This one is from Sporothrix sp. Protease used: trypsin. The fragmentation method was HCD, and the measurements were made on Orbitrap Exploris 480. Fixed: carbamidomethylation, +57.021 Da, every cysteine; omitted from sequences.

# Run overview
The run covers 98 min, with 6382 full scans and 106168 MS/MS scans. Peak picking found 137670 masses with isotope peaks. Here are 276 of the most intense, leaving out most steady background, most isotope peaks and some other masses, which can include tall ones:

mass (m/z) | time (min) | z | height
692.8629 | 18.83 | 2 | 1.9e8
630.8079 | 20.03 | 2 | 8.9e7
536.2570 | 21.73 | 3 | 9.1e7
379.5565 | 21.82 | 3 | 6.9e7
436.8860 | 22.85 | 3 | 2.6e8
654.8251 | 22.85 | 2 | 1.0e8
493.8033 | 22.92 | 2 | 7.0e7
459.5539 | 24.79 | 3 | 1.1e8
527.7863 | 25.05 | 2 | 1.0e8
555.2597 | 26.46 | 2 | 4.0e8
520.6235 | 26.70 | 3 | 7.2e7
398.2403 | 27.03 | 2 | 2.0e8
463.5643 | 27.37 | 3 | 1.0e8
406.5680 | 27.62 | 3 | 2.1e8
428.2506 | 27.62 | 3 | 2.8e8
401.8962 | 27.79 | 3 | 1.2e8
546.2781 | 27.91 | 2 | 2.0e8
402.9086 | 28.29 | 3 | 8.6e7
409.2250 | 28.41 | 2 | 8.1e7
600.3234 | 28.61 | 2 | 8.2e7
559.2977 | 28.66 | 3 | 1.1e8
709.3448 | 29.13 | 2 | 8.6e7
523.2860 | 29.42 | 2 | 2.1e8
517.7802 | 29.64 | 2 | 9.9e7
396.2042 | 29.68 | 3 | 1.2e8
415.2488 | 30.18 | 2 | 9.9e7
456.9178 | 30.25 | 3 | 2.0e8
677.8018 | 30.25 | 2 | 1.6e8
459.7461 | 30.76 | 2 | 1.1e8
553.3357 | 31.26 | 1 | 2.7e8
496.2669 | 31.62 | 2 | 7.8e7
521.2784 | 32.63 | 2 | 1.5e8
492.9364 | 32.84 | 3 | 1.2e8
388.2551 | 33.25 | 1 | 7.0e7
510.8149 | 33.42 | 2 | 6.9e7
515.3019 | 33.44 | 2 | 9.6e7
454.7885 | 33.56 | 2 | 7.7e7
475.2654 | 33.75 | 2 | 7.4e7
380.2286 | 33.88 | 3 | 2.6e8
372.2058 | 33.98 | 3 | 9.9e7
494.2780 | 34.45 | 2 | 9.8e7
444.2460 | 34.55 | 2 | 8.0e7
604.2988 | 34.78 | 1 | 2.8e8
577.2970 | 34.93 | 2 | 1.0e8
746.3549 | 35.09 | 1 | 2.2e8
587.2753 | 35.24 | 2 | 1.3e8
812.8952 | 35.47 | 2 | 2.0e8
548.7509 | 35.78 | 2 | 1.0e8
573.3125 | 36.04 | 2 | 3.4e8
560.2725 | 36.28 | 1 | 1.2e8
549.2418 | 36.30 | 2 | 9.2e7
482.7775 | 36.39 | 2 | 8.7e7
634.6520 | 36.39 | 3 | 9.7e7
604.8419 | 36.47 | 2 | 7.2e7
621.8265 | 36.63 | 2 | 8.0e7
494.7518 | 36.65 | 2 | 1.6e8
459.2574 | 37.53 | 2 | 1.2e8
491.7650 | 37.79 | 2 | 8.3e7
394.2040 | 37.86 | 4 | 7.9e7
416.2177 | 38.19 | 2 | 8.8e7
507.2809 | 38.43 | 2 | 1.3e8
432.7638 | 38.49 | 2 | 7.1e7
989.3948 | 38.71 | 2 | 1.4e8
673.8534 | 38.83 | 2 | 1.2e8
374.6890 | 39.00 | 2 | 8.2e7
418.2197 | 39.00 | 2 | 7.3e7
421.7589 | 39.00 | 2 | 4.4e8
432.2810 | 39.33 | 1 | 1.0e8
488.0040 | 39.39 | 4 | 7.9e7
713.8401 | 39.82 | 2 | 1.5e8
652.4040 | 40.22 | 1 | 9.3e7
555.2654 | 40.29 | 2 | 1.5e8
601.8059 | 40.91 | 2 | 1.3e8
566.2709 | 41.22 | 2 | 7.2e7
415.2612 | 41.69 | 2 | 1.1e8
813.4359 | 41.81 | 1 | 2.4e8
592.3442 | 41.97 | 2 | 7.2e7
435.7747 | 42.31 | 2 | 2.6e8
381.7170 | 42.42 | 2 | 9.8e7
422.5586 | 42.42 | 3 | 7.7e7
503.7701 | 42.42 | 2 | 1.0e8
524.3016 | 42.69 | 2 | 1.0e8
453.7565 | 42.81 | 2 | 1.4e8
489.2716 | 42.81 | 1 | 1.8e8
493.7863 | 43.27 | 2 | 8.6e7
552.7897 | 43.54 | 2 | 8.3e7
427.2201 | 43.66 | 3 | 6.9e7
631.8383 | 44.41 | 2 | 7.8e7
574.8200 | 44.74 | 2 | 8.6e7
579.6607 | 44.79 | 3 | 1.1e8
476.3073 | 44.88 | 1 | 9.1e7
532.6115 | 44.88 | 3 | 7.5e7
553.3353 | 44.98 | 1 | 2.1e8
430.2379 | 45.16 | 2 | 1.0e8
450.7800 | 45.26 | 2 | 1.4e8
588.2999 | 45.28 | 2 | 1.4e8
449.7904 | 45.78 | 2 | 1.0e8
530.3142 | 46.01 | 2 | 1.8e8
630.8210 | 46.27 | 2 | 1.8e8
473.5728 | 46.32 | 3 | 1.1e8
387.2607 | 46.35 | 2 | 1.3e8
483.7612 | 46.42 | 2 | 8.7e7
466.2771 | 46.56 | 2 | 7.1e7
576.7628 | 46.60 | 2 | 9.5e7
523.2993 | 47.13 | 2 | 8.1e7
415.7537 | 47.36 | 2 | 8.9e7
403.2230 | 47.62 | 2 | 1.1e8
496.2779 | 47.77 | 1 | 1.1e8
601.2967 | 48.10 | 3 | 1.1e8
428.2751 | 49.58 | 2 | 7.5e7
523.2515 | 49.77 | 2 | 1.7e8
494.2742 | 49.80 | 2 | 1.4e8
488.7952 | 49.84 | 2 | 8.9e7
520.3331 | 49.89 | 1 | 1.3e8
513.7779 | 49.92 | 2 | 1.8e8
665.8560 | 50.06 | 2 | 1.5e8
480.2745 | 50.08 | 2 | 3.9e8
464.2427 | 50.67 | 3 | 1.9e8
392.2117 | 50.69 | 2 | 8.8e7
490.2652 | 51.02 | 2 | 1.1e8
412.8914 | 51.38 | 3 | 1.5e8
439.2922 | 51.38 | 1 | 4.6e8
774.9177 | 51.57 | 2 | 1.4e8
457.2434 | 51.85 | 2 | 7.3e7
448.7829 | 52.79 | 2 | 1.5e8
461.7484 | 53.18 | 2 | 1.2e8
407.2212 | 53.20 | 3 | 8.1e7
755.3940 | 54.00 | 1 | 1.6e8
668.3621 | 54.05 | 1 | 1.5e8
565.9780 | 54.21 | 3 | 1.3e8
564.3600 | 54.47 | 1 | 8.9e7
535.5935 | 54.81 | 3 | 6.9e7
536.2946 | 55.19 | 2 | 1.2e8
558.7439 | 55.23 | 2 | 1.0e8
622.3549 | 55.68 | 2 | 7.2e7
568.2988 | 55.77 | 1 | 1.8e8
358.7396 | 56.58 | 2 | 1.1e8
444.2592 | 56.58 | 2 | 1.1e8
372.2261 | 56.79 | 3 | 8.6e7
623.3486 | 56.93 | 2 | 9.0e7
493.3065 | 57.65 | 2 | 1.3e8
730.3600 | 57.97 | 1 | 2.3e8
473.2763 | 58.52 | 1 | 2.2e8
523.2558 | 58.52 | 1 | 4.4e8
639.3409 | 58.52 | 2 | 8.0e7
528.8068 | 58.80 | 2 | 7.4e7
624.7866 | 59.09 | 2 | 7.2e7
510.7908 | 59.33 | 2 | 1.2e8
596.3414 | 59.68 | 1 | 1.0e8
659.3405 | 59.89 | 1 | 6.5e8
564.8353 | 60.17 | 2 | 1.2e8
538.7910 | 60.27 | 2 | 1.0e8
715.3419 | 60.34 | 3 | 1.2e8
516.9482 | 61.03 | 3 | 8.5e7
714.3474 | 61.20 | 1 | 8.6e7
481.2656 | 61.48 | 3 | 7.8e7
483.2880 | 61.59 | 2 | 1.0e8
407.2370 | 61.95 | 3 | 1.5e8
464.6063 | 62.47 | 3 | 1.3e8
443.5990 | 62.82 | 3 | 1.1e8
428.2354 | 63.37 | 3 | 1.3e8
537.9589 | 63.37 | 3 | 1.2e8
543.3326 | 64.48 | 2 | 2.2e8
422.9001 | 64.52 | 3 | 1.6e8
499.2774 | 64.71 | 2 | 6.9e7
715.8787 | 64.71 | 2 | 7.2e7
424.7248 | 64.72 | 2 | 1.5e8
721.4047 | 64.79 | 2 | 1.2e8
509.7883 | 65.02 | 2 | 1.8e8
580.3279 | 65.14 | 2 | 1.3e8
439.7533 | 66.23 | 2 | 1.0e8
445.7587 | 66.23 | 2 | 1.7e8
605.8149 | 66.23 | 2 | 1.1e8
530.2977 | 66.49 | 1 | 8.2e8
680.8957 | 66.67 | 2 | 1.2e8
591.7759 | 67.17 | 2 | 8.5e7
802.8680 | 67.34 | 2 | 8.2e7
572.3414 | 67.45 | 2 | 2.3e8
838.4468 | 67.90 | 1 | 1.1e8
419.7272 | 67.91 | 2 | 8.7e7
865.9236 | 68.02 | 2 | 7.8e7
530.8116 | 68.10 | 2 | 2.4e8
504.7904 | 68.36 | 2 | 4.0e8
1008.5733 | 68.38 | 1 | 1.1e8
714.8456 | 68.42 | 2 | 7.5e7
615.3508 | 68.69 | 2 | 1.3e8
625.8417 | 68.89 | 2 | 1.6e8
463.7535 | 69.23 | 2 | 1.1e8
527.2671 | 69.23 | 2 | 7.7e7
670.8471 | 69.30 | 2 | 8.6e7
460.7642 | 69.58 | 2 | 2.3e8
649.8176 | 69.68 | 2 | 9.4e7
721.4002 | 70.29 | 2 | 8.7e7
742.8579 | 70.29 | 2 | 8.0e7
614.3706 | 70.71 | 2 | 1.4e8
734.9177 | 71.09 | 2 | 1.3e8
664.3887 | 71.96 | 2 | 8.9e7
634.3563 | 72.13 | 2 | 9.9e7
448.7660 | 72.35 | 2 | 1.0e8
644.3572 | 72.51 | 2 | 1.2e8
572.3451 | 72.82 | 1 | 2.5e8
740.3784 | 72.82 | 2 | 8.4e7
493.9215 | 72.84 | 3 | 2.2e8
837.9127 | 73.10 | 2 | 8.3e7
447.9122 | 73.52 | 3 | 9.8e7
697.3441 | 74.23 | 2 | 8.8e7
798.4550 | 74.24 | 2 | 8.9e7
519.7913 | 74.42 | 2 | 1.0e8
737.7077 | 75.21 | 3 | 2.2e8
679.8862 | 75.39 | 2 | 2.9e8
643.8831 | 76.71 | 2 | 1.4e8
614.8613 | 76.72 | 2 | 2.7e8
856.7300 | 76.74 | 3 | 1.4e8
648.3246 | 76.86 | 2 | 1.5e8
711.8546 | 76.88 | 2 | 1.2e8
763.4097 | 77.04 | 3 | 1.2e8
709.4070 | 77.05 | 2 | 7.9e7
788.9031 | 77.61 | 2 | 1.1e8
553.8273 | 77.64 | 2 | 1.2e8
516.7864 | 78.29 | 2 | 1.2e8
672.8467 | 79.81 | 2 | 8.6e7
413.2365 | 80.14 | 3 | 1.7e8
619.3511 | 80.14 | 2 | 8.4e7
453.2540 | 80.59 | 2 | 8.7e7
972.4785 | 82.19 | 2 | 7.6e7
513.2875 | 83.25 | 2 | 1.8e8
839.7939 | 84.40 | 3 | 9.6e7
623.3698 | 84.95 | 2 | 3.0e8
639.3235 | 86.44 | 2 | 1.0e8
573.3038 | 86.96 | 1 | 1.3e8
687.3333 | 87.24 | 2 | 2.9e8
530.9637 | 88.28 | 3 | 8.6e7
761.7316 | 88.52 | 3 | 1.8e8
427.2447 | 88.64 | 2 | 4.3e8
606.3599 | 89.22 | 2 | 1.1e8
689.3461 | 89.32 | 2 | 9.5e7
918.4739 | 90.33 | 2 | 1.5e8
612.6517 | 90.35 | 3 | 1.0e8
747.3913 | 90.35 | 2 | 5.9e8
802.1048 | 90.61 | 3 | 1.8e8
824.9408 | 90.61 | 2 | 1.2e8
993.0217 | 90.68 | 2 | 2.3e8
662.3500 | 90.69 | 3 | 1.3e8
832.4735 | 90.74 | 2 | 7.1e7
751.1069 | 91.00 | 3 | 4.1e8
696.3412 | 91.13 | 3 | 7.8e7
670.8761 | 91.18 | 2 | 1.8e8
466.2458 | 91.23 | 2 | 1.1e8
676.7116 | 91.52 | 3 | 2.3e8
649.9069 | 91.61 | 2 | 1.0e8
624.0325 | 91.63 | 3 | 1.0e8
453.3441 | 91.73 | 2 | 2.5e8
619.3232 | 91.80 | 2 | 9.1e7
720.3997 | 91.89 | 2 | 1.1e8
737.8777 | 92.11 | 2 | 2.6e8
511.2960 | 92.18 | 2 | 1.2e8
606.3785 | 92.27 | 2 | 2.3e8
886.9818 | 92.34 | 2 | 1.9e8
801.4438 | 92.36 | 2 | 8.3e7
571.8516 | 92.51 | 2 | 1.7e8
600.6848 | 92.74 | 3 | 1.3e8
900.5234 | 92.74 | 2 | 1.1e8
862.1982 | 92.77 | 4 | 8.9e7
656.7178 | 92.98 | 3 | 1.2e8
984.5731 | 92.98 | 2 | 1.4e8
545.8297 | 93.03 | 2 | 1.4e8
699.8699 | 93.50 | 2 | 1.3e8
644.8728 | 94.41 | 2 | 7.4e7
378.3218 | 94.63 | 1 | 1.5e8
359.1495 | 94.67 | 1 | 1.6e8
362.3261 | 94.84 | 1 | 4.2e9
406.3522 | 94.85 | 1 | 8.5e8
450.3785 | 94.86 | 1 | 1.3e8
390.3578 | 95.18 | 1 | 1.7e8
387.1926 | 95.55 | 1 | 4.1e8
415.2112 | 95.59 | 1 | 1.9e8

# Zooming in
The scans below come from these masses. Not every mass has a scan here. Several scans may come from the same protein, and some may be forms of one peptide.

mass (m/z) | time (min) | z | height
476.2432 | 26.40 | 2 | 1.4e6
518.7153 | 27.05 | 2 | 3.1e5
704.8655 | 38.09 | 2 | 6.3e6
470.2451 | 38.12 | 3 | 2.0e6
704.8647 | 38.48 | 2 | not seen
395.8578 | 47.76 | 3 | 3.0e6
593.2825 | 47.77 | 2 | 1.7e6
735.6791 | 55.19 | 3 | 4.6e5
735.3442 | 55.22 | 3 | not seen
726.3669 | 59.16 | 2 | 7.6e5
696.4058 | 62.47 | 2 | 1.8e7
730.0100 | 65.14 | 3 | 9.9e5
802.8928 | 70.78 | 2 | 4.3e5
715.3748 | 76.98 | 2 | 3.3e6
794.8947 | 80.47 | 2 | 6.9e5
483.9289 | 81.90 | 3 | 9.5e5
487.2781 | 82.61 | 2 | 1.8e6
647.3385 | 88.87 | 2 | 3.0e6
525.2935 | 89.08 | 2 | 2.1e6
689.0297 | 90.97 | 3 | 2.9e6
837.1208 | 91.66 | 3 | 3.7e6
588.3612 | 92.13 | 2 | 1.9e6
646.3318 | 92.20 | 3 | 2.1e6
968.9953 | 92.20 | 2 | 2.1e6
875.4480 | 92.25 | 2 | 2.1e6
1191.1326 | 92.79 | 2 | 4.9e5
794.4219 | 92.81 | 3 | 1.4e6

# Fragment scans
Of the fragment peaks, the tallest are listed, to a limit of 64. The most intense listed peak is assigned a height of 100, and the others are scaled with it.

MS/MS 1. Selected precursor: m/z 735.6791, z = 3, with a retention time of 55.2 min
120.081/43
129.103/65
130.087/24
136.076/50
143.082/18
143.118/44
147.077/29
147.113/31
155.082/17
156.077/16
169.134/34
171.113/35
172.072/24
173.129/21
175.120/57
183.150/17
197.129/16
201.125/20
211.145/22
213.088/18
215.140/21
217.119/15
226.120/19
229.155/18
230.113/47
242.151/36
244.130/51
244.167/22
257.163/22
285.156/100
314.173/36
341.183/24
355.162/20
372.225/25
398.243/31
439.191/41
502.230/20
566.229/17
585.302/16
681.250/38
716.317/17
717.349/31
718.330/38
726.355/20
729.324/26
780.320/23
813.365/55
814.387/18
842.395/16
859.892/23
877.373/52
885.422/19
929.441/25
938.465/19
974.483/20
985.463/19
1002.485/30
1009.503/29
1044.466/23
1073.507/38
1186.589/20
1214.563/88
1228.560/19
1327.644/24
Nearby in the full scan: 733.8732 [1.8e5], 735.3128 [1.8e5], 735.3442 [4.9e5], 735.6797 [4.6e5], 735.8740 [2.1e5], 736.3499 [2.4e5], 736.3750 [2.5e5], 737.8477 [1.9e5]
Putative IDs:
1. VADSIVGRDDADLPVDEM(+15.99)DR isolated at M+1: 0.90
Source protein: Histone acetyltransferase type B subunit 2 (HAT2, A0ABP0APU8, Sporothrix eucalyptigena)
Fragment ions: 143.118 is a2, 171.113 is b2, 175.120 is y1, 355.162 is b4-H2O, 439.191 is y7 2+, 502.230 is y4-CH4SO, 566.229 is y4, 681.250 is y5, 716.317 is y6-CH4SO, 780.320 is y6, 859.892 is y15 2+, 877.373 is y7, 1044.466 is y19-NH3 2+, 1214.563 is b12, 1327.644 is b13

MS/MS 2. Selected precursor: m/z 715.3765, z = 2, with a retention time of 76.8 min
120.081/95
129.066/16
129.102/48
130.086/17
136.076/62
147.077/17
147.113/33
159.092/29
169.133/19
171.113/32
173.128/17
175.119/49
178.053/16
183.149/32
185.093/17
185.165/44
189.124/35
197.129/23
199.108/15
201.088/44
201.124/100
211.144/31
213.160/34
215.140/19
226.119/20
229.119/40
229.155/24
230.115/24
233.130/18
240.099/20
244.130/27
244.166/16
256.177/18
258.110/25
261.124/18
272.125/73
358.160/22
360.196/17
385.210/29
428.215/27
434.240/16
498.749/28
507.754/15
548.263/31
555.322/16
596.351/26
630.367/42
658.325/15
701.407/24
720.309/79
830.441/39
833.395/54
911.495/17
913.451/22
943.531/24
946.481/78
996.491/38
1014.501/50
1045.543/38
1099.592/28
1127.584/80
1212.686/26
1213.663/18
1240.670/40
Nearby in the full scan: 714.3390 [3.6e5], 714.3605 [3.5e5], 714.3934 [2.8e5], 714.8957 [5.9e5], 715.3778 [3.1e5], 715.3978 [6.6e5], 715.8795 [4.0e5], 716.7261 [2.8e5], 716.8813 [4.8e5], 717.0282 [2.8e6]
Putative IDs:
1. AEALVLIGDVCNR: 0.98
Source protein: DnaJ-like protein (CAJ1, A0ABP0DUW6, Sporothrix epigloea)
Fragment ions: 175.119 is y1, 201.088 is b2, 244.130 is a3, 272.125 is b3, 385.210 is b4, 548.263 is y4, 720.309 is y6, 833.395 is y7, 946.481 is y8, 1045.543 is y9

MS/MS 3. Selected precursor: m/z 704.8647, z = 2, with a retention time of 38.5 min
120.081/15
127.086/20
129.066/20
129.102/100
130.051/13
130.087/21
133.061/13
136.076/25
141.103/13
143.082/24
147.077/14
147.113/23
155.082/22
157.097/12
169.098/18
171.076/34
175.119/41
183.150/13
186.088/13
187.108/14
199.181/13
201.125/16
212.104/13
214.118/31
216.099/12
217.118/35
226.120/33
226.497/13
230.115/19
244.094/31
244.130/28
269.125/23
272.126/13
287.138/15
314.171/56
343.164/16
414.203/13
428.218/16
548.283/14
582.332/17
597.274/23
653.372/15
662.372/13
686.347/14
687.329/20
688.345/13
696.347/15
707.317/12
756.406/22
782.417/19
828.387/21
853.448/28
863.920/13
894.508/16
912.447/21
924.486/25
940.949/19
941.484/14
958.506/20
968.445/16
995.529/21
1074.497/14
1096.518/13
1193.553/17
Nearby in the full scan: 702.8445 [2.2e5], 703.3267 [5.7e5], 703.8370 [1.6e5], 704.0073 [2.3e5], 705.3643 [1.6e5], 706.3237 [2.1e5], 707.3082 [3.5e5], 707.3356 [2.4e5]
Putative IDs:
1. AAAAEAAAEAPNVPR: 0.99
Source protein: a variant or close relative of DnaJ-like protein (CAJ1, A0ABP0DUW6, Sporothrix epigloea)
Fragment ions: 143.082 is b2, 175.119 is y1, 214.118 is b3, 414.203 is b5, 582.332 is y5, 653.372 is y6, 696.347 is parent-NH3 2+, 782.417 is y7, 853.448 is y8, 924.486 is y9, 995.529 is y10

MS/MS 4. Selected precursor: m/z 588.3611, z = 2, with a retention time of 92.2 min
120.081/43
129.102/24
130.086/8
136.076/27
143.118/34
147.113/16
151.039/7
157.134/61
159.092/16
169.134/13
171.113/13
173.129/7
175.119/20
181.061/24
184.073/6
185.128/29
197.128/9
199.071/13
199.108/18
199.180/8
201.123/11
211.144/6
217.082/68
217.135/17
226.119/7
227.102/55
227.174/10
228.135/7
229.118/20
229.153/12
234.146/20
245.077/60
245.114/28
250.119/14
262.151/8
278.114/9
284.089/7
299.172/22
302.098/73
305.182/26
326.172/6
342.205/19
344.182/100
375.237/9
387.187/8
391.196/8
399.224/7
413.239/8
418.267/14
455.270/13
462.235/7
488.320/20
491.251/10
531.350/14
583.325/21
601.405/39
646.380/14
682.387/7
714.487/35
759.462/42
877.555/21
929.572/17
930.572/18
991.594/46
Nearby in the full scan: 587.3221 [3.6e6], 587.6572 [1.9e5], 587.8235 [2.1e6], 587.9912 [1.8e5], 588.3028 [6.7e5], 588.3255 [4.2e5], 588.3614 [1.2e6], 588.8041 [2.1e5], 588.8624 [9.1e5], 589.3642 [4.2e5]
Putative IDs:
1. AINYLILLSR: 0.99
Source protein: AP complex subunit sigma (VAS2, A0ABP0BZN8, Sporothrix eucalyptigena)
Fragment ions: 136.076 is imm. Y, 157.134 is a2, 175.119 is y1, 185.128 is b2, 262.151 is y2, 299.172 is b3, 375.237 is y3, 391.196 is internal INY, 462.235 is b4, 488.320 is y4, 601.405 is y5, 714.487 is y6, 877.555 is y7, 991.594 is y8
Another precursor seems to contribute: DEGILDLLASK, 2+, precursor 587.32. Ions: 147.113 is y1, 234.146 is y2, 245.077 is b2, 302.098 is b3, 305.182 is y3, 418.267 is y4, 531.350 is y5, 646.380 is y6, 759.462 is y7, 929.572 is y9

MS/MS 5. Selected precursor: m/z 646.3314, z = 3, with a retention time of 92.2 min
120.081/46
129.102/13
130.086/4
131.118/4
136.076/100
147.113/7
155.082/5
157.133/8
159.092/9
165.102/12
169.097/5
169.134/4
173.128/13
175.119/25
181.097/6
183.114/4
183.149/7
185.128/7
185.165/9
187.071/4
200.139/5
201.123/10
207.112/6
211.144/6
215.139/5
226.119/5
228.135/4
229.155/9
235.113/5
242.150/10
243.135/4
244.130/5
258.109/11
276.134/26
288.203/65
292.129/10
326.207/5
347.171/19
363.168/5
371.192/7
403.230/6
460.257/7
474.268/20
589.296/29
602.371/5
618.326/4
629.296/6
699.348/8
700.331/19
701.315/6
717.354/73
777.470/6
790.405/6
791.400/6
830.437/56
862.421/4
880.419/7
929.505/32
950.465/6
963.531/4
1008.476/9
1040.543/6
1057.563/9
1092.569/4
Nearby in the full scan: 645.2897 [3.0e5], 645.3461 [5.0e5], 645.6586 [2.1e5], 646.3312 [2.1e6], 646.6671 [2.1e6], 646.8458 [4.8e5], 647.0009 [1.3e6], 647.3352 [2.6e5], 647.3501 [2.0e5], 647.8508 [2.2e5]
Putative IDs:
1. FQAIGEAYQVLQDADLR: 0.99
Source protein: DnaJ-like protein (CAJ1, A0ABP0DUW6, Sporothrix epigloea)
Fragment ions: 120.081 is imm. F, 136.076 is imm. Y, 157.133 is internal AI-CO, 175.119 is y1, 185.128 is internal AI, 187.071 is internal GE, 200.139 is internal QV-CO, 228.135 is internal QV, 242.150 is internal LQ, 258.109 is internal GEA, 276.134 is b2, 288.203 is y2, 292.129 is internal YQ, 347.171 is b3, 363.168 is internal AYQ, 371.192 is internal AIGE, 403.230 is y3, 460.257 is b4, 474.268 is y4, 589.296 is y5, 629.296 is b6-NH3, 699.348 is b7-H2O, 700.331 is b7-NH3, 717.354 is b7, 830.437 is y7, 880.419 is b8, 929.505 is y8, 1008.476 is b9, 1040.543 is y9-NH3, 1057.563 is y9

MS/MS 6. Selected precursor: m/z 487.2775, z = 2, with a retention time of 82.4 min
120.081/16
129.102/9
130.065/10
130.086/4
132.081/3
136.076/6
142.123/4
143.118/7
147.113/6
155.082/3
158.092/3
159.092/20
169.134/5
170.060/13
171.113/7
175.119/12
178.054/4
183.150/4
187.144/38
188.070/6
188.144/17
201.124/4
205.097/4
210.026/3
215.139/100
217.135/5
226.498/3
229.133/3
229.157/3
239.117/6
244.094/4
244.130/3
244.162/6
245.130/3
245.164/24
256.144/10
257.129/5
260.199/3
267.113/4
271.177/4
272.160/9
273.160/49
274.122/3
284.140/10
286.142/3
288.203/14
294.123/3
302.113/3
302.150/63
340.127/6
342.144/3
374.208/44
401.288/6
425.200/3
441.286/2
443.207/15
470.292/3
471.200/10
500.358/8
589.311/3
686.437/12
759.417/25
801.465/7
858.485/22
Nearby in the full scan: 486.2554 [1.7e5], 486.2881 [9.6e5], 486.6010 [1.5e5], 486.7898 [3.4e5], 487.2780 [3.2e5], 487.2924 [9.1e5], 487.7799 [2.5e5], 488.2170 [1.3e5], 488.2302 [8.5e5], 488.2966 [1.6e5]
Putative IDs:
1. TIGLWDLR: 0.95
Source protein: Histone acetyltransferase type B subunit 2 (HAT2, A0ABP0APU8, Sporothrix eucalyptigena)
Fragment ions: 158.092 is y1-NH3, 159.092 is imm. W, 175.119 is y1, 187.144 is a2, 215.139 is b2, 244.162 is a3, 271.177 is y2-NH3, 272.160 is b3, 288.203 is y2, 589.311 is y4, 759.417 is y6

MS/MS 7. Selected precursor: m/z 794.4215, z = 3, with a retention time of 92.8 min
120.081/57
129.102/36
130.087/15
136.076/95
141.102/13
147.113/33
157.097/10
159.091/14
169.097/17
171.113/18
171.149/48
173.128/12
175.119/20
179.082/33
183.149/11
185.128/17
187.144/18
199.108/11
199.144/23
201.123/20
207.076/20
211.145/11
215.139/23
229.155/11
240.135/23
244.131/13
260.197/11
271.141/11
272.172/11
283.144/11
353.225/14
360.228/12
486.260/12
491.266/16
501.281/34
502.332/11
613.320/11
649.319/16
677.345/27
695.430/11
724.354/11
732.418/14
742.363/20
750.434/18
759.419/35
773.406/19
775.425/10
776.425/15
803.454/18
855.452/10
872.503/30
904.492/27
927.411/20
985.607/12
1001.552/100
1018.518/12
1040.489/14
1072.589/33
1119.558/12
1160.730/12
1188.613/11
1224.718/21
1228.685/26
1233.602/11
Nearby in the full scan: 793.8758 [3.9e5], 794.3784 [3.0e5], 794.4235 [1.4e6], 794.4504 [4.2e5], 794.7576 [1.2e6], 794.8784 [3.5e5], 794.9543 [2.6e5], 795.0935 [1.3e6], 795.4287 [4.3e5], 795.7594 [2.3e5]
Putative IDs:
1. VVDTAYYDLLGVAPTATELEIK: 0.99
Source protein: DnaJ-like protein (CAJ1, A0ABP0DUW6, Sporothrix epigloea)
Fragment ions: 129.102 is y1-H2O, 130.087 is y1-NH3, 136.076 is imm. Y, 141.102 is internal AP-CO, 147.113 is y1, 157.097 is internal GV, 169.097 is internal AP, 171.113 is internal LG, 171.149 is a2, 199.108 is internal PT, 199.144 is b2, 260.197 is y2, 486.260 is b5, 501.281 is y9 2+, 502.332 is y4, 613.320 is internal PTATEL, 649.319 is b6, 732.418 is y6, 776.425 is y15-H2O 2+, 803.454 is y7, 904.492 is y8, 927.411 is b8, 1001.552 is y9, 1040.489 is b9, 1072.589 is y10, 1228.685 is y12

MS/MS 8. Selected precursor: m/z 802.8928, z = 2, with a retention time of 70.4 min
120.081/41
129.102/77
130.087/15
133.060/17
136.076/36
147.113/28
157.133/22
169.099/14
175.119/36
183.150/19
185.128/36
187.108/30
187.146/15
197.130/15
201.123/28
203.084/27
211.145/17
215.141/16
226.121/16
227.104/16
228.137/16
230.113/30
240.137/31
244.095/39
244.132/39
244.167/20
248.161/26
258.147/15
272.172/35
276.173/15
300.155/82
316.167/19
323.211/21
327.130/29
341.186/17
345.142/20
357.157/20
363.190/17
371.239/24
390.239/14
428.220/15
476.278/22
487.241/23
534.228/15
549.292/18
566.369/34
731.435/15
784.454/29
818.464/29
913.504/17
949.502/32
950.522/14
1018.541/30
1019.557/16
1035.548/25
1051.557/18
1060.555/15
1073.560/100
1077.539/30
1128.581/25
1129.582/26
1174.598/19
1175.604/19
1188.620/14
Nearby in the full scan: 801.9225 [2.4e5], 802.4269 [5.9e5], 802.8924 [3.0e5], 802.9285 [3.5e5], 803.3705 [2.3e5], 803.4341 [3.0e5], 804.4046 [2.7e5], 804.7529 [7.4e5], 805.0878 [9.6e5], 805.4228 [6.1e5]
Putative IDs:
1. ELSM(+15.99)SQEWVQVPR: 0.90
Source protein: YAG7-like dimerisation domain-containing protein (SEPCBS57363_006743, A0ABP0E4M4, Sporothrix epigloea)
Fragment ions: 175.119 is y1, 215.141 is a2, 272.172 is y2, 371.239 is y3, 784.454 is y6, 913.504 is y7, 1128.581 is y9, 1129.582 is y9 M+1

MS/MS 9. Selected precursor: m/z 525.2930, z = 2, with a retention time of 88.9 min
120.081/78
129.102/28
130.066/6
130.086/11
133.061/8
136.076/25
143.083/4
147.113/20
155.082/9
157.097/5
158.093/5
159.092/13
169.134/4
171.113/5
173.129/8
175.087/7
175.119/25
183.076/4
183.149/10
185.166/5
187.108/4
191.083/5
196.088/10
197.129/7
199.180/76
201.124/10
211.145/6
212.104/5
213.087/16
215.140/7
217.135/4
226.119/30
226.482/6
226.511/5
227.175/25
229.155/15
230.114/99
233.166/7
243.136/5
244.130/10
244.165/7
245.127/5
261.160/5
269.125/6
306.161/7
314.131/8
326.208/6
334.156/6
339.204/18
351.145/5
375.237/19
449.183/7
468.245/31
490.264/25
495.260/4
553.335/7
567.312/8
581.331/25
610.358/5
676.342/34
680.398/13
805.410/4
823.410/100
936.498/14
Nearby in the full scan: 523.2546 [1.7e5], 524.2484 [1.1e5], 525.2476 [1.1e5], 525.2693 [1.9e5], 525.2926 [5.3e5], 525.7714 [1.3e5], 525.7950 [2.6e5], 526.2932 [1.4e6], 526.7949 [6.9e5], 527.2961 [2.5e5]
Putative IDs:
1. IIFWDLSR: 0.99
Source protein: Histone acetyltransferase type B subunit 2 (HAT2, A0ABP0APU8, Sporothrix eucalyptigena)
Fragment ions: 120.081 is imm. F, 158.093 is y1-NH3, 159.092 is imm. W, 173.129 is internal LS-CO, 175.119 is y1, 199.180 is a2, 201.124 is internal LS, 227.175 is b2, 233.166 is internal IF-CO, 245.127 is y2-NH3, 261.160 is internal IF, 306.161 is internal FW-CO, 334.156 is internal FW, 375.237 is y3, 449.183 is internal FWD, 490.264 is y4, 676.342 is y5, 805.410 is y6-H2O, 823.410 is y6, 936.498 is y7

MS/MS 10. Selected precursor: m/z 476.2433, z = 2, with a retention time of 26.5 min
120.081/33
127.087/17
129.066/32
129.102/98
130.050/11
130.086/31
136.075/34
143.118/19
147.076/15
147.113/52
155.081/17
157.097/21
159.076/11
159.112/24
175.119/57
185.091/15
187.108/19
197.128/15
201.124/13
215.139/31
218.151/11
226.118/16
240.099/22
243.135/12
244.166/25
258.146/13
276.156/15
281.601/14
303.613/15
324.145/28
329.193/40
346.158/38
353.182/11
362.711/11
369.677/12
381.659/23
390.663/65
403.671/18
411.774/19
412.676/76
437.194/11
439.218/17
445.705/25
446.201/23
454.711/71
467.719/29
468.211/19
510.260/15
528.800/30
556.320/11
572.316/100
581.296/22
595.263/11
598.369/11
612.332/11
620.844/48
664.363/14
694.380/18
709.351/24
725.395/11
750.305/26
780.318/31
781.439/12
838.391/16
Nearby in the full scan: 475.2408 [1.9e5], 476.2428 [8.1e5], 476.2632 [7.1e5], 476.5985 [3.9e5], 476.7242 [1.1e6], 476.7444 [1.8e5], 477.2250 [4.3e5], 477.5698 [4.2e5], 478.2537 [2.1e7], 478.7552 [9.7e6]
Putative IDs:
1. EQLAAYEK: 0.99
Source protein: DnaJ-like protein (CAJ1, A0ABP0DUW6, Sporothrix epigloea)
Fragment ions: 129.102 is y1-H2O, 130.086 is y1-NH3, 136.075 is imm. Y, 147.113 is y1, 240.099 is b2-H2O, 258.146 is y2-H2O, 276.156 is y2, 353.182 is b3-H2O, 439.218 is y3, 510.260 is y4, 581.296 is y5, 694.380 is y6

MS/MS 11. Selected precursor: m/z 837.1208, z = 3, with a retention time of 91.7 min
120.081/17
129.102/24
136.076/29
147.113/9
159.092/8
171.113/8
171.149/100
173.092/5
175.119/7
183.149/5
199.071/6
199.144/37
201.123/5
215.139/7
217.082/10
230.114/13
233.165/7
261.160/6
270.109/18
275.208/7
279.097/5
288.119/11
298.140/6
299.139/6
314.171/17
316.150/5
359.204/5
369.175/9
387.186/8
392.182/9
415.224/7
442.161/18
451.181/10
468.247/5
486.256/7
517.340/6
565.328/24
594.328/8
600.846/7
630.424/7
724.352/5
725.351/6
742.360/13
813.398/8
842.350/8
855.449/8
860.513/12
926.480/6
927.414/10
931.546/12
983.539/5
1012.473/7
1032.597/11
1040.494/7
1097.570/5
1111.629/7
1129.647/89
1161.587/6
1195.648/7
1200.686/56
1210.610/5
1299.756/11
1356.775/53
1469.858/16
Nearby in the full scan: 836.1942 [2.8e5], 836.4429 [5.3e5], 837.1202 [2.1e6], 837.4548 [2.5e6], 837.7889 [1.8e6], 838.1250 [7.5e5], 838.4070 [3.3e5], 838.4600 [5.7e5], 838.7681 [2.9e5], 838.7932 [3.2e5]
Against scan 7, the neutral mass is about 128.10 Da heavier. Recurring here: that scan's b2, b5, b8, b9 and y1. Moved by the same mass: that scan's y4 to 630.424 (y5 here), y6 to 860.513 (y7 here), y7 to 931.546 (y8 here), y8 to 1032.597 (y9 here), y9 to 1129.647 (y10 here).
Putative IDs:
1. VVDTAYYDLLGVAPTATELEIKK: 0.99
Source protein: DnaJ-like protein (CAJ1, A0ABP0DUW6, Sporothrix epigloea)
Fragment ions: 129.102 is y1-H2O, 136.076 is imm. Y, 147.113 is y1, 171.113 is internal LG, 171.149 is a2, 173.092 is internal TA, 199.071 is internal DT-H2O, 199.144 is b2, 217.082 is internal DT, 270.109 is internal DTA-H2O, 275.208 is y2, 279.097 is internal YD, 288.119 is internal DTA, 298.140 is internal VDT-H2O, 314.171 is b3, 316.150 is internal VDT, 387.186 is internal VDTA, 392.182 is internal YDL, 415.224 is b4, 442.161 is internal YYD, 451.181 is internal DTAY, 468.247 is b5-H2O, 486.256 is b5, 517.340 is y4, 565.328 is y10 2+, 600.846 is y11 2+, 630.424 is y5, 860.513 is y7, 927.414 is b8, 931.546 is y8, 1032.597 is y9, 1040.494 is b9, 1111.629 is y10-H2O, 1129.647 is y10, 1200.686 is y11, 1210.610 is b11, 1299.756 is y12, 1356.775 is y13, 1469.858 is y14

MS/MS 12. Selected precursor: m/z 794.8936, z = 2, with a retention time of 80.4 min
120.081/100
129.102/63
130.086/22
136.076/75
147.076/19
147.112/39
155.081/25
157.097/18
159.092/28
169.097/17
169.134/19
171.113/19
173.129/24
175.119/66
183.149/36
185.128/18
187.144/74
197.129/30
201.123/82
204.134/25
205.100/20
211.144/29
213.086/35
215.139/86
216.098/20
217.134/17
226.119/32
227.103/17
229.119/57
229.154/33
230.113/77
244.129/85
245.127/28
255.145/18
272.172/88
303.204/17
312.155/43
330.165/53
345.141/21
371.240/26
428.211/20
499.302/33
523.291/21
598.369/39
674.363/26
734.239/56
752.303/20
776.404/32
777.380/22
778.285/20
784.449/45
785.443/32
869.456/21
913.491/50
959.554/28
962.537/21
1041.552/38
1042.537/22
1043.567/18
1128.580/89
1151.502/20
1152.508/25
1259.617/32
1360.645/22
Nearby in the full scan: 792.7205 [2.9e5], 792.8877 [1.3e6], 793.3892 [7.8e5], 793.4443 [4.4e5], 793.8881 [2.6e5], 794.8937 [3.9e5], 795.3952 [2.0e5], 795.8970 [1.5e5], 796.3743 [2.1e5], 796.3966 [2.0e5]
Compared with scan 8, this peptide measures about 16.00 Da lighter. Shared peaks include scan 8's y1, y2, y3, y6, y7 and y9.
Putative IDs:
1. ELSMSQEWVQVPR: 0.99
Source protein: YAG7-like dimerisation domain-containing protein (SEPCBS57363_006743, A0ABP0E4M4, Sporothrix epigloea)
Fragment ions: 159.092 is imm. W, 175.119 is y1, 215.139 is a2, 255.145 is y2-NH3, 272.172 is y2, 312.155 is b3-H2O, 330.165 is b3, 345.141 is internal SQE, 371.240 is y3, 499.302 is y4, 598.369 is y5, 784.449 is y6, 913.491 is y7, 1041.552 is y8, 1128.580 is y9, 1259.617 is y10

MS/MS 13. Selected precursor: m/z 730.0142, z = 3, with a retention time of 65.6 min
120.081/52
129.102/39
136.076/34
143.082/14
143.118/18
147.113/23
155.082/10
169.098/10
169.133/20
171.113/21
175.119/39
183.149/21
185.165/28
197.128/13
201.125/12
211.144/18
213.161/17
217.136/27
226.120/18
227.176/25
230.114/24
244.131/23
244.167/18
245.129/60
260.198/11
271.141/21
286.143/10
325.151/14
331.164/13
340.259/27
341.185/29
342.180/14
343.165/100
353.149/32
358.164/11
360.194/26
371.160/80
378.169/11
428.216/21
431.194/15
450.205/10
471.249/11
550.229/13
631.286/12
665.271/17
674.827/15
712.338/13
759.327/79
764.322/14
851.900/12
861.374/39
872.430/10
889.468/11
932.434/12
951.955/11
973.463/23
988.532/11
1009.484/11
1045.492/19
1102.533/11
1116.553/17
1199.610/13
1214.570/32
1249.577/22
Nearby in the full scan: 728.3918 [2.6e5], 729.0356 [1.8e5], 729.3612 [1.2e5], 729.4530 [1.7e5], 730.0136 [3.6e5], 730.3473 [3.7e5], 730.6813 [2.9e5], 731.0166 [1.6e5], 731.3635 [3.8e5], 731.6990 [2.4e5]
Putative IDs:
1. VADSIVGRDDADLPVDEMDR: 0.90
Source protein: Histone acetyltransferase type B subunit 2 (HAT2, A0ABP0APU8, Sporothrix eucalyptigena)
Fragment ions: 143.118 is a2, 171.113 is b2, 175.119 is y1, 286.143 is b3, 431.194 is y7 2+, 550.229 is y4, 764.322 is y6, 851.900 is y15 2+, 861.374 is y7, 951.955 is y17 2+, 1214.570 is b12

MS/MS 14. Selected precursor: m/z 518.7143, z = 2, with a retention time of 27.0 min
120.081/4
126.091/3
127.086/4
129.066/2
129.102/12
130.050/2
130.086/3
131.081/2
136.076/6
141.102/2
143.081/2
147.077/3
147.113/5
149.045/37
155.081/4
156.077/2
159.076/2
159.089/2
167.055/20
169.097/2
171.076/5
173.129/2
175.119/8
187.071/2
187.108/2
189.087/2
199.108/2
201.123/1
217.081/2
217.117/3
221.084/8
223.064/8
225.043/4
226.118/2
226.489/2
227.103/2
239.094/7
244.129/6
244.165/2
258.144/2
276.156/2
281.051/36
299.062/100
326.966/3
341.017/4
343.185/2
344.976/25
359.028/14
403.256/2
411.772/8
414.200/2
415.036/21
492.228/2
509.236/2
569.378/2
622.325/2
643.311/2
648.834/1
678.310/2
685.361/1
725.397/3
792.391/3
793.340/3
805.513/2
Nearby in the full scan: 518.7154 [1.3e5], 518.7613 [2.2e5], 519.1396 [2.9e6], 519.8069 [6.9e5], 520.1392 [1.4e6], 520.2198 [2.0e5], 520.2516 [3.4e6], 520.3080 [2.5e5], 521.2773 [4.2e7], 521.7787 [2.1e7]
Putative IDs:
1. GGEDWTDEK: 0.90
Source protein: DnaJ-like protein (CAJ1, A0ABP0DUW6, Sporothrix epigloea)
Fragment ions: 129.102 is y1-H2O, 130.086 is y1-NH3, 147.113 is y1, 258.144 is y2-H2O, 276.156 is y2, 492.228 is y4, 678.310 is y5, 793.340 is y6

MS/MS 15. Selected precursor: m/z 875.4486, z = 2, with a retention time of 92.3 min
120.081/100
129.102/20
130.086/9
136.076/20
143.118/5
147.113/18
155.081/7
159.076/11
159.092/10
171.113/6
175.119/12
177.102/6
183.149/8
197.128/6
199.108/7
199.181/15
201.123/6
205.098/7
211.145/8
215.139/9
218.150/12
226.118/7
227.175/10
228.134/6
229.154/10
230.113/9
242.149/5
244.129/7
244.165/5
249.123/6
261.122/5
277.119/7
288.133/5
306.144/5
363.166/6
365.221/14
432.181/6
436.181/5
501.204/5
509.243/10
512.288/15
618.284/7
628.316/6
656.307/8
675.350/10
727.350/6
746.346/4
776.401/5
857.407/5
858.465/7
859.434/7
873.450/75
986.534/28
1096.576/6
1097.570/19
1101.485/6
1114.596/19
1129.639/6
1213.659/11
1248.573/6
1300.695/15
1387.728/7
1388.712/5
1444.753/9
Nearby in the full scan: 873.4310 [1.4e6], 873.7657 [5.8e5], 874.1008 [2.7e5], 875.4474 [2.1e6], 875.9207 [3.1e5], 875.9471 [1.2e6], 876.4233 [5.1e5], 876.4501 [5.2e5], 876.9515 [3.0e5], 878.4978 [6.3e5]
Putative IDs:
1. TGFGSSVQLPTYFFAK: 0.99
Source protein: Mitochondrial oxaloacetate carrier protein (OAC1, A0ABP0BXY0, Sporothrix eucalyptigena)
Fragment ions: 120.081 is imm. F, 129.102 is y1-H2O, 130.086 is y1-NH3, 136.076 is imm. Y, 147.113 is y1, 159.076 is b2, 171.113 is internal PT-CO, 177.102 is internal GF-CO, 183.149 is internal LP-CO, 199.108 is internal PT, 201.123 is y2-NH3, 205.098 is internal GF, 211.145 is internal LP, 218.150 is y2, 228.134 is internal VQ, 242.149 is internal QL, 288.133 is b3-H2O, 306.144 is b3, 363.166 is b4, 365.221 is y3, 509.243 is internal PTYF, 512.288 is y4, 618.284 is b7-H2O, 656.307 is internal PTYFF, 675.350 is y5, 727.350 is internal PTYFFA, 746.346 is b8-H2O, 776.401 is y6, 859.434 is b9-H2O, 873.450 is y7, 986.534 is y8, 1096.576 is y9-H2O, 1097.570 is y9-NH3, 1114.596 is y9, 1213.659 is y10, 1300.695 is y11, 1387.728 is y12, 1444.753 is y13

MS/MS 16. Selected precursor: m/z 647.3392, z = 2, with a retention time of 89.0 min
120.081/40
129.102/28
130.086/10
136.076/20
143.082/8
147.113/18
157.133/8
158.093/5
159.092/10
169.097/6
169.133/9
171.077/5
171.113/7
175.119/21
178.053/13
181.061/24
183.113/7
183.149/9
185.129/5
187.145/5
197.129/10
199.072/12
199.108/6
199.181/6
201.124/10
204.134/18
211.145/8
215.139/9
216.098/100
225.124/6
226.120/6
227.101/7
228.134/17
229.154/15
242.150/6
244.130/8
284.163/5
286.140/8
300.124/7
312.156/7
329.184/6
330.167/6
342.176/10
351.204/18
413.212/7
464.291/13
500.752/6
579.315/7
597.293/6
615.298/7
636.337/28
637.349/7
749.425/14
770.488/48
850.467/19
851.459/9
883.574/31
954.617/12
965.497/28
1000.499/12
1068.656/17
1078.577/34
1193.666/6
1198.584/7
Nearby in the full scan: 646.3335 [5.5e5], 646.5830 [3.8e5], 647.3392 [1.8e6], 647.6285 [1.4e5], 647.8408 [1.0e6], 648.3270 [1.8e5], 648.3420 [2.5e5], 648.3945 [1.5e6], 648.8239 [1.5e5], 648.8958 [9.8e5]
Putative IDs:
1. SQLDTLGDLFGK: 0.99
Source protein: Respiratory supercomplex factor 1, mitochondrial (RCF1, A0ABP0B755, Sporothrix eucalyptigena)
Fragment ions: 120.081 is imm. F, 129.102 is y1-H2O, 130.086 is y1-NH3, 147.113 is y1, 171.113 is internal LG, 187.145 is internal TL-CO, 197.129 is internal TL-H2O, 199.072 is b2-NH3, 204.134 is y2, 215.139 is internal TL, 216.098 is b2, 242.150 is internal QL, 286.140 is internal LGD, 312.156 is b3-NH3, 329.184 is b3, 330.167 is internal LDT, 351.204 is y3, 464.291 is y4, 579.315 is y5, 636.337 is y6, 749.425 is y7, 850.467 is y8, 965.497 is y9, 1078.577 is y10

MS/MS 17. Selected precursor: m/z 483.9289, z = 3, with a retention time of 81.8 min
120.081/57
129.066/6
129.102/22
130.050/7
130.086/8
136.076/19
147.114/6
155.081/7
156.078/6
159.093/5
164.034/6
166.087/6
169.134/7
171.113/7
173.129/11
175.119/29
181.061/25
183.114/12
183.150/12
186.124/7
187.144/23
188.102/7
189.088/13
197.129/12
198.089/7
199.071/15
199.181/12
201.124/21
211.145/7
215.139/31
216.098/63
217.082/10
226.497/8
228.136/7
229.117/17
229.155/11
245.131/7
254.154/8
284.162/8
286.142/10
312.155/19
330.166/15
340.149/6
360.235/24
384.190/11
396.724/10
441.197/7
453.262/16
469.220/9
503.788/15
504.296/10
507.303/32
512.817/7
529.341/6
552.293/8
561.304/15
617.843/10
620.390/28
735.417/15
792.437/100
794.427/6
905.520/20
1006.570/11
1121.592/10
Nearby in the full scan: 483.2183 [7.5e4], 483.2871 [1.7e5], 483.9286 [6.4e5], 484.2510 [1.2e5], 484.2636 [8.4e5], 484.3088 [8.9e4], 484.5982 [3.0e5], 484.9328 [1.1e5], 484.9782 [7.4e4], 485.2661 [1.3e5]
Against scan 16, this peptide measures about 156.10 Da heavier. Shared peaks include that scan's b2. Shifted by that mass: that scan's y2 to 360.235 (y3 here), y3 to 507.303 (y4 here), y4 to 620.390 (y5 here), y5 to 735.417 (y6 here), y6 to 792.437 (y7 here).
Putative IDs:
1. SQLDTLGDLFGKR: 0.99
Source protein: Respiratory supercomplex factor 1, mitochondrial (RCF1, A0ABP0B755, Sporothrix eucalyptigena)
Fragment ions: 120.081 is imm. F, 171.113 is internal LG, 175.119 is y1, 186.124 is internal GK, 187.144 is internal TL-CO, 188.102 is a2, 189.088 is internal DT-CO, 197.129 is internal TL-H2O, 198.089 is b2-H2O, 199.071 is b2-NH3, 201.124 is internal LD-CO, 215.139 is internal TL, 216.098 is b2, 217.082 is internal DT, 229.117 is internal LD, 254.154 is y4 2+, 286.142 is internal LGD, 312.155 is b3-NH3, 330.166 is internal LDT, 360.235 is y3, 396.724 is y7 2+, 453.262 is y8 2+, 503.788 is y9 2+, 507.303 is y4, 552.293 is y10-H2O 2+, 561.304 is y10 2+, 617.843 is y11 2+, 620.390 is y5, 735.417 is y6, 792.437 is y7, 905.520 is y8, 1006.570 is y9, 1121.592 is y10

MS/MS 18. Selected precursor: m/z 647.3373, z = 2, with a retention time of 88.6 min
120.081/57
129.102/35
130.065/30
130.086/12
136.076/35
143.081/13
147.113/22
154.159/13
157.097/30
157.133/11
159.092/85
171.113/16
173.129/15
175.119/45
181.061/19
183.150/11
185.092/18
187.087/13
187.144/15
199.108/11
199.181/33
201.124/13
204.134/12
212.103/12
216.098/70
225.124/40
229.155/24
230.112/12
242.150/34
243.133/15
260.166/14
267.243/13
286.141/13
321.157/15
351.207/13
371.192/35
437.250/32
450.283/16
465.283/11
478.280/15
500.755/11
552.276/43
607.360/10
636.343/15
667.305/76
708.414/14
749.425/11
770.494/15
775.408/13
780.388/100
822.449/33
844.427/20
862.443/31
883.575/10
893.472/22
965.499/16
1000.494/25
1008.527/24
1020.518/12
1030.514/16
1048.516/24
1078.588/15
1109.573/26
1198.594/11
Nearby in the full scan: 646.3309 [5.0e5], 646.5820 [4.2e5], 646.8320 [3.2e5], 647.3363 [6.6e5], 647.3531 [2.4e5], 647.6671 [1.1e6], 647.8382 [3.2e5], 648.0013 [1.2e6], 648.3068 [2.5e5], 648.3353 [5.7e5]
The same precursor as scan 16 and at about the same time. The peaks in common include that scan's b2, y1, y2, y3, y6, y7, y9 and y10.
Putative IDs:
1. SQLDTLGDLFGK: 0.99
Source protein: Respiratory supercomplex factor 1, mitochondrial (RCF1, A0ABP0B755, Sporothrix eucalyptigena)
Fragment ions: 120.081 is imm. F, 129.102 is y1-H2O, 130.086 is y1-NH3, 147.113 is y1, 204.134 is y2, 216.098 is b2, 351.207 is y3, 636.343 is y6, 749.425 is y7, 965.499 is y9, 1078.588 is y10

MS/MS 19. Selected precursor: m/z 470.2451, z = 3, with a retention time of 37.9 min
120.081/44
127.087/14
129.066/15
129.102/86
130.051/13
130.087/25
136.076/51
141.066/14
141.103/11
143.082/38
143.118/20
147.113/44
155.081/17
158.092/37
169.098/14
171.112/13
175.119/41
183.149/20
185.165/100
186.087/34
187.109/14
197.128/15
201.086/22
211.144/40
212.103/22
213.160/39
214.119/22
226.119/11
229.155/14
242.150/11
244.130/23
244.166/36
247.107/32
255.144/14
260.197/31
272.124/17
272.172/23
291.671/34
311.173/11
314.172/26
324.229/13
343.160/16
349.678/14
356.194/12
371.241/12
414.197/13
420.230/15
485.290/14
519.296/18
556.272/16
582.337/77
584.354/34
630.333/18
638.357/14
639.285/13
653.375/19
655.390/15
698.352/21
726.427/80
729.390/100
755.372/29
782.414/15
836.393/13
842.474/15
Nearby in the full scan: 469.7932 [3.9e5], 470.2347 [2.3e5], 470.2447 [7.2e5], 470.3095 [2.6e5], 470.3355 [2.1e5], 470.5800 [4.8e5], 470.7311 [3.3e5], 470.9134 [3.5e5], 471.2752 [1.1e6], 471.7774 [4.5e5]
Same neutral mass as scan 3, in a different charge state. Shared peaks include scan 3's b2, b3, b5, y1, y5, y6 and y7.
Putative IDs:
1. AAAAEAAAEAPNVPR: 0.99
Source protein: a variant or close relative of DnaJ-like protein (CAJ1, A0ABP0DUW6, Sporothrix epigloea)
Fragment ions: 143.082 is b2, 158.092 is y1-NH3, 175.119 is y1, 214.119 is b3, 255.144 is y2-NH3, 272.124 is internal AAE, 272.172 is y2, 291.671 is y5 2+, 311.173 is internal PNV, 343.160 is internal AAAE, 371.241 is y3, 414.197 is b5, 485.290 is y4, 556.272 is b7, 582.337 is y5, 653.375 is y6, 782.414 is y7

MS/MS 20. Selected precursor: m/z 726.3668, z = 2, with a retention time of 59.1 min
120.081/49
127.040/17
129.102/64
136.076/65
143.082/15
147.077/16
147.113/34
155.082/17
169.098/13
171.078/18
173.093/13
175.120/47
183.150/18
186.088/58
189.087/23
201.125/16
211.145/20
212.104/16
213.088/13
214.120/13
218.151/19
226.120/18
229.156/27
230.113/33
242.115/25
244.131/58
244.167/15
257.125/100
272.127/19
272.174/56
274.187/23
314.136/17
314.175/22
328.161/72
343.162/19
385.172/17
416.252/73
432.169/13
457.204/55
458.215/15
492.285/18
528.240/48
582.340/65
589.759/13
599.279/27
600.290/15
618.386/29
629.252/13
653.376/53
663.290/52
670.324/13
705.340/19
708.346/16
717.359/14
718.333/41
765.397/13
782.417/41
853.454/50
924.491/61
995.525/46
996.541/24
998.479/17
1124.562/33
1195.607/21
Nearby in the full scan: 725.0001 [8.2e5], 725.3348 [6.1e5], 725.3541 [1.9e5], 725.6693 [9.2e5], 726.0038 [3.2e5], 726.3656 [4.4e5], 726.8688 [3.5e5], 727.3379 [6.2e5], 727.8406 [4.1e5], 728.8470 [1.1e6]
Compared with scan 3, the neutral mass is about 43.00 Da heavier. The peaks in common include scan 3's y1, y5, y6, y7, y8, y9 and y10. Moved by the same mass: that scan's b2 to 186.088, b3 to 257.125, b5 to 457.204.
Putative IDs:
1. (+43.01)-AAAAEAAAEAPNVPR: 0.90
Source protein: a variant or close relative of DnaJ-like protein (CAJ1, A0ABP0DUW6, Sporothrix epigloea)
Fragment ions: 143.082 is internal AA, 169.098 is internal AP, 175.120 is y1, 186.088 is b2, 212.104 is internal PN, 214.120 is internal NV, 257.125 is b3, 272.174 is y2, 328.161 is b4, 343.162 is internal AAAE, 457.204 is b5, 528.240 is b6, 582.340 is y5, 599.279 is b7, 653.376 is y6, 670.324 is b8, 717.359 is parent-H2O 2+, 765.397 is y7-NH3, 782.417 is y7, 853.454 is y8, 924.491 is y9, 995.525 is y10, 1124.562 is y11, 1195.607 is y12

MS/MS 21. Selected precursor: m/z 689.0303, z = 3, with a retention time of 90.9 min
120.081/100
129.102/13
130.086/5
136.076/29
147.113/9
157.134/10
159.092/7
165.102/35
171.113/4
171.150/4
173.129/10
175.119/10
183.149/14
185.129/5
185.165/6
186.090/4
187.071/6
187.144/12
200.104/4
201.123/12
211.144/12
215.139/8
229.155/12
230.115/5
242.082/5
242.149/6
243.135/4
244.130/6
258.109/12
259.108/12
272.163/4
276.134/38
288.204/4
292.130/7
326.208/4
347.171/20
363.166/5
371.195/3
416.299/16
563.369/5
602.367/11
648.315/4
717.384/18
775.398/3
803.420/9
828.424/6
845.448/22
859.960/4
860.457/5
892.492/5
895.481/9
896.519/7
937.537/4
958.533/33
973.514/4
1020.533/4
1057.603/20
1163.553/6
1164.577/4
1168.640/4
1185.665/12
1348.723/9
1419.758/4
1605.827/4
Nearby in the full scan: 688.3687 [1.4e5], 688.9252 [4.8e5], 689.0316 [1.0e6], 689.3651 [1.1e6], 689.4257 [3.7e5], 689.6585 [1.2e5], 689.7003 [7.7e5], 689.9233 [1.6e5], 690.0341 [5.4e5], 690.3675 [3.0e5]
Compared with scan 5, the neutral mass is about 128.10 Da heavier. Recurring here: scan 5's b2 and b3. Moved by the same mass: that scan's y2 to 416.299 (y3 here), y4 to 602.367 (y5 here), y5 to 717.384 (y6 here), y7 to 958.533 (y8 here), y8 to 1057.603 (y9 here).
Putative IDs:
1. FQAIGEAYQVLQDADLRK: 0.99
Source protein: a variant or close relative of DnaJ-like protein (CAJ1, A0ABP0DUW6, Sporothrix epigloea)
Fragment ions: 120.081 is imm. F, 129.102 is y1-H2O, 130.086 is y1-NH3, 136.076 is imm. Y, 147.113 is y1, 157.134 is internal AI-CO, 171.113 is internal IG, 185.129 is internal AI, 187.071 is internal GE, 200.104 is internal QA, 242.149 is internal LQ, 258.109 is internal GEA, 259.108 is b2-NH3, 276.134 is b2, 292.130 is internal YQ, 347.171 is b3, 363.166 is internal AYQ, 371.195 is internal AIGE, 416.299 is y3, 602.367 is y5, 717.384 is y6, 803.420 is y14 2+, 828.424 is y7-NH3, 845.448 is y7, 859.960 is y15 2+, 860.457 is y15 2+ M+1, 895.481 is y16 2+, 958.533 is y8, 1057.603 is y9, 1168.640 is y10-NH3, 1185.665 is y10, 1348.723 is y11, 1419.758 is y12, 1605.827 is y14

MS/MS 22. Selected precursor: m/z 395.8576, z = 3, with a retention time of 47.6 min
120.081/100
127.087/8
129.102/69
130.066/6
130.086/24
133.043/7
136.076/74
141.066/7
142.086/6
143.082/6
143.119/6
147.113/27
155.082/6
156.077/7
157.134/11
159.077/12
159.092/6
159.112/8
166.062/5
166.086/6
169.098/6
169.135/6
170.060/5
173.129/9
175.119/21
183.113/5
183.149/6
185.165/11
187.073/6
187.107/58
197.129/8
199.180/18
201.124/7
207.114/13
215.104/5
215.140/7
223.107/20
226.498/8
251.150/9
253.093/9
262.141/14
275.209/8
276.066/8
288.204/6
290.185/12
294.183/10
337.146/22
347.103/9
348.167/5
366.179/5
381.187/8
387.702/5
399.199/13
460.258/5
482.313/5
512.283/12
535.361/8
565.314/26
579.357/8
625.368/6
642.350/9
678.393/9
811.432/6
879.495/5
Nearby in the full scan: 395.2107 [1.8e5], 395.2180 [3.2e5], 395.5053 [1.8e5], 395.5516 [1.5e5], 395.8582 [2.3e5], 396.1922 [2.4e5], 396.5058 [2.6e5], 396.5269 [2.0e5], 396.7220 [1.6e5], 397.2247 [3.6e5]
Putative IDs:
1. DVCDALLHDK: 0.99
Source protein: a variant or close relative of DnaJ-like protein (CAJ1, A0ABP0DUW6, Sporothrix epigloea)
Fragment ions: 129.102 is y1-H2O, 130.086 is y1-NH3, 133.043 is imm. C(cam), 147.113 is y1, 187.107 is a2, 215.104 is b2, 262.141 is y2, 347.103 is internal CDA, 366.179 is internal LHD, 381.187 is y3-H2O, 399.199 is y3, 512.283 is y4, 625.368 is y5, 678.393 is y6-H2O, 811.432 is y7

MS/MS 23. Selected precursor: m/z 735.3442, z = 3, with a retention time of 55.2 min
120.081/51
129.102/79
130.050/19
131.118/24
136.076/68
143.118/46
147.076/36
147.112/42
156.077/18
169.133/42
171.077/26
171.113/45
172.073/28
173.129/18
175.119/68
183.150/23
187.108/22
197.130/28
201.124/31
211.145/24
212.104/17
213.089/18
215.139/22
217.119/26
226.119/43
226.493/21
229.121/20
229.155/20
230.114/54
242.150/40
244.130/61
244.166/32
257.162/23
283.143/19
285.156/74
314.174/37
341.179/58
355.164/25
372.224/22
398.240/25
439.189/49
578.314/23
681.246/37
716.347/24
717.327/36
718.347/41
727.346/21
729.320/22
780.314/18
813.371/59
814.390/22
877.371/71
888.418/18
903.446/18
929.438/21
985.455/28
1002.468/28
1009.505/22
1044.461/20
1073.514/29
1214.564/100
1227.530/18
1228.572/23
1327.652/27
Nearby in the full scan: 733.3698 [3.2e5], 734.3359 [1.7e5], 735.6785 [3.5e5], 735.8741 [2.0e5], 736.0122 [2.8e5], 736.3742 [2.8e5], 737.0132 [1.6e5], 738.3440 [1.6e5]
Relative to scan 13, this peptide measures about 15.99 Da heavier. Recurring here: that scan's b2, b12 and y1. Moved by the same mass, divided by the ion's charge: scan 13's y6 to 780.314, y7 to 877.371, y7 2+ to 439.189.
Putative IDs:
1. VADSIVGRDDADLPVDEM(+15.99)DR: 0.90
Source protein: Histone acetyltransferase type B subunit 2 (HAT2, A0ABP0APU8, Sporothrix eucalyptigena)
Fragment ions: 143.118 is a2, 171.113 is b2, 175.119 is y1, 355.164 is b4-H2O, 439.189 is y7 2+, 681.246 is y5, 780.314 is y6, 813.371 is y7-CH4SO, 877.371 is y7, 1044.461 is y19-NH3 2+, 1214.564 is b12, 1327.652 is b13

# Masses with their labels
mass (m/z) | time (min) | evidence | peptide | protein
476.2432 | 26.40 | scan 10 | EQLAAYEK | CAJ1
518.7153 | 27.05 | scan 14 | GGEDWTDEK | CAJ1
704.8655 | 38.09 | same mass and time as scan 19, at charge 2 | AAAAEAAAEAPNVPR | a variant or close relative of CAJ1
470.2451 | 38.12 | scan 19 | AAAAEAAAEAPNVPR | a variant or close relative of CAJ1
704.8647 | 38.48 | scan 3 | AAAAEAAAEAPNVPR | a variant or close relative of CAJ1
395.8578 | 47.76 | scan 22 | DVCDALLHDK | a variant or close relative of CAJ1
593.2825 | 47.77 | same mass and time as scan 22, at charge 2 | DVCDALLHDK | a variant or close relative of CAJ1
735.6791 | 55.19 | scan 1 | VADSIVGRDDADLPVDEM(+15.99)DR isolated at M+1 | HAT2
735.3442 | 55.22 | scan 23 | VADSIVGRDDADLPVDEM(+15.99)DR | HAT2
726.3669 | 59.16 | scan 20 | (+43.01)-AAAAEAAAEAPNVPR | a variant or close relative of CAJ1
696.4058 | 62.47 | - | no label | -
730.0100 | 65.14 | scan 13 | VADSIVGRDDADLPVDEMDR | HAT2
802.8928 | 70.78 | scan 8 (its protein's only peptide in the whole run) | ELSM(+15.99)SQEWVQVPR | YAG7-like dimerisation domain-containing protein (A0ABP0E4M4) (rests on one peptide)
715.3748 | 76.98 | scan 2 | AEALVLIGDVCNR | CAJ1
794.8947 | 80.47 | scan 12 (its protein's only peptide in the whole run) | ELSMSQEWVQVPR | YAG7-like dimerisation domain-containing protein (A0ABP0E4M4) (rests on one peptide)
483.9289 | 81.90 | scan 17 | SQLDTLGDLFGKR | RCF1
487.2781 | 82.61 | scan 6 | TIGLWDLR | HAT2
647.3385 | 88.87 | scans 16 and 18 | SQLDTLGDLFGK | RCF1
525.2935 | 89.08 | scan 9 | IIFWDLSR | HAT2
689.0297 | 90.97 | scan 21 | FQAIGEAYQVLQDADLRK | a variant or close relative of CAJ1
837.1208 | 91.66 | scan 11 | VVDTAYYDLLGVAPTATELEIKK | CAJ1
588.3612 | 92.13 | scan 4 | AINYLILLSR | VAS2
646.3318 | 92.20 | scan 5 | FQAIGEAYQVLQDADLR | CAJ1
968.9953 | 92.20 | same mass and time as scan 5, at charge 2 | FQAIGEAYQVLQDADLR | CAJ1
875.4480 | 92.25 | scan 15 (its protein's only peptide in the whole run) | TGFGSSVQLPTYFFAK | OAC1 (rests on one peptide)
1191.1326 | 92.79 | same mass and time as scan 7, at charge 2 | VVDTAYYDLLGVAPTATELEIK | CAJ1
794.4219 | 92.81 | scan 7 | VVDTAYYDLLGVAPTATELEIK | CAJ1

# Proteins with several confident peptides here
- Scans 1, 6, 9, 13 and 23: 3 peptides of Histone acetyltransferase type B subunit 2 (HAT2, A0ABP0APU8, Sporothrix eucalyptigena). These scans cover residues 318-325, 363-370 and 427-446 of its 446 residues.
- Scans 2, 3, 5, 7, 10, 11, 14, 19, 20, 21 and 22: 9 peptides of DnaJ-like protein (CAJ1, A0ABP0DUW6, Sporothrix epigloea) or of its close relatives.
- Scans 16, 17 and 18: 2 peptides of Respiratory supercomplex factor 1, mitochondrial (RCF1, A0ABP0B755, Sporothrix eucalyptigena). These scans cover residues 237-249 of its 259 residues.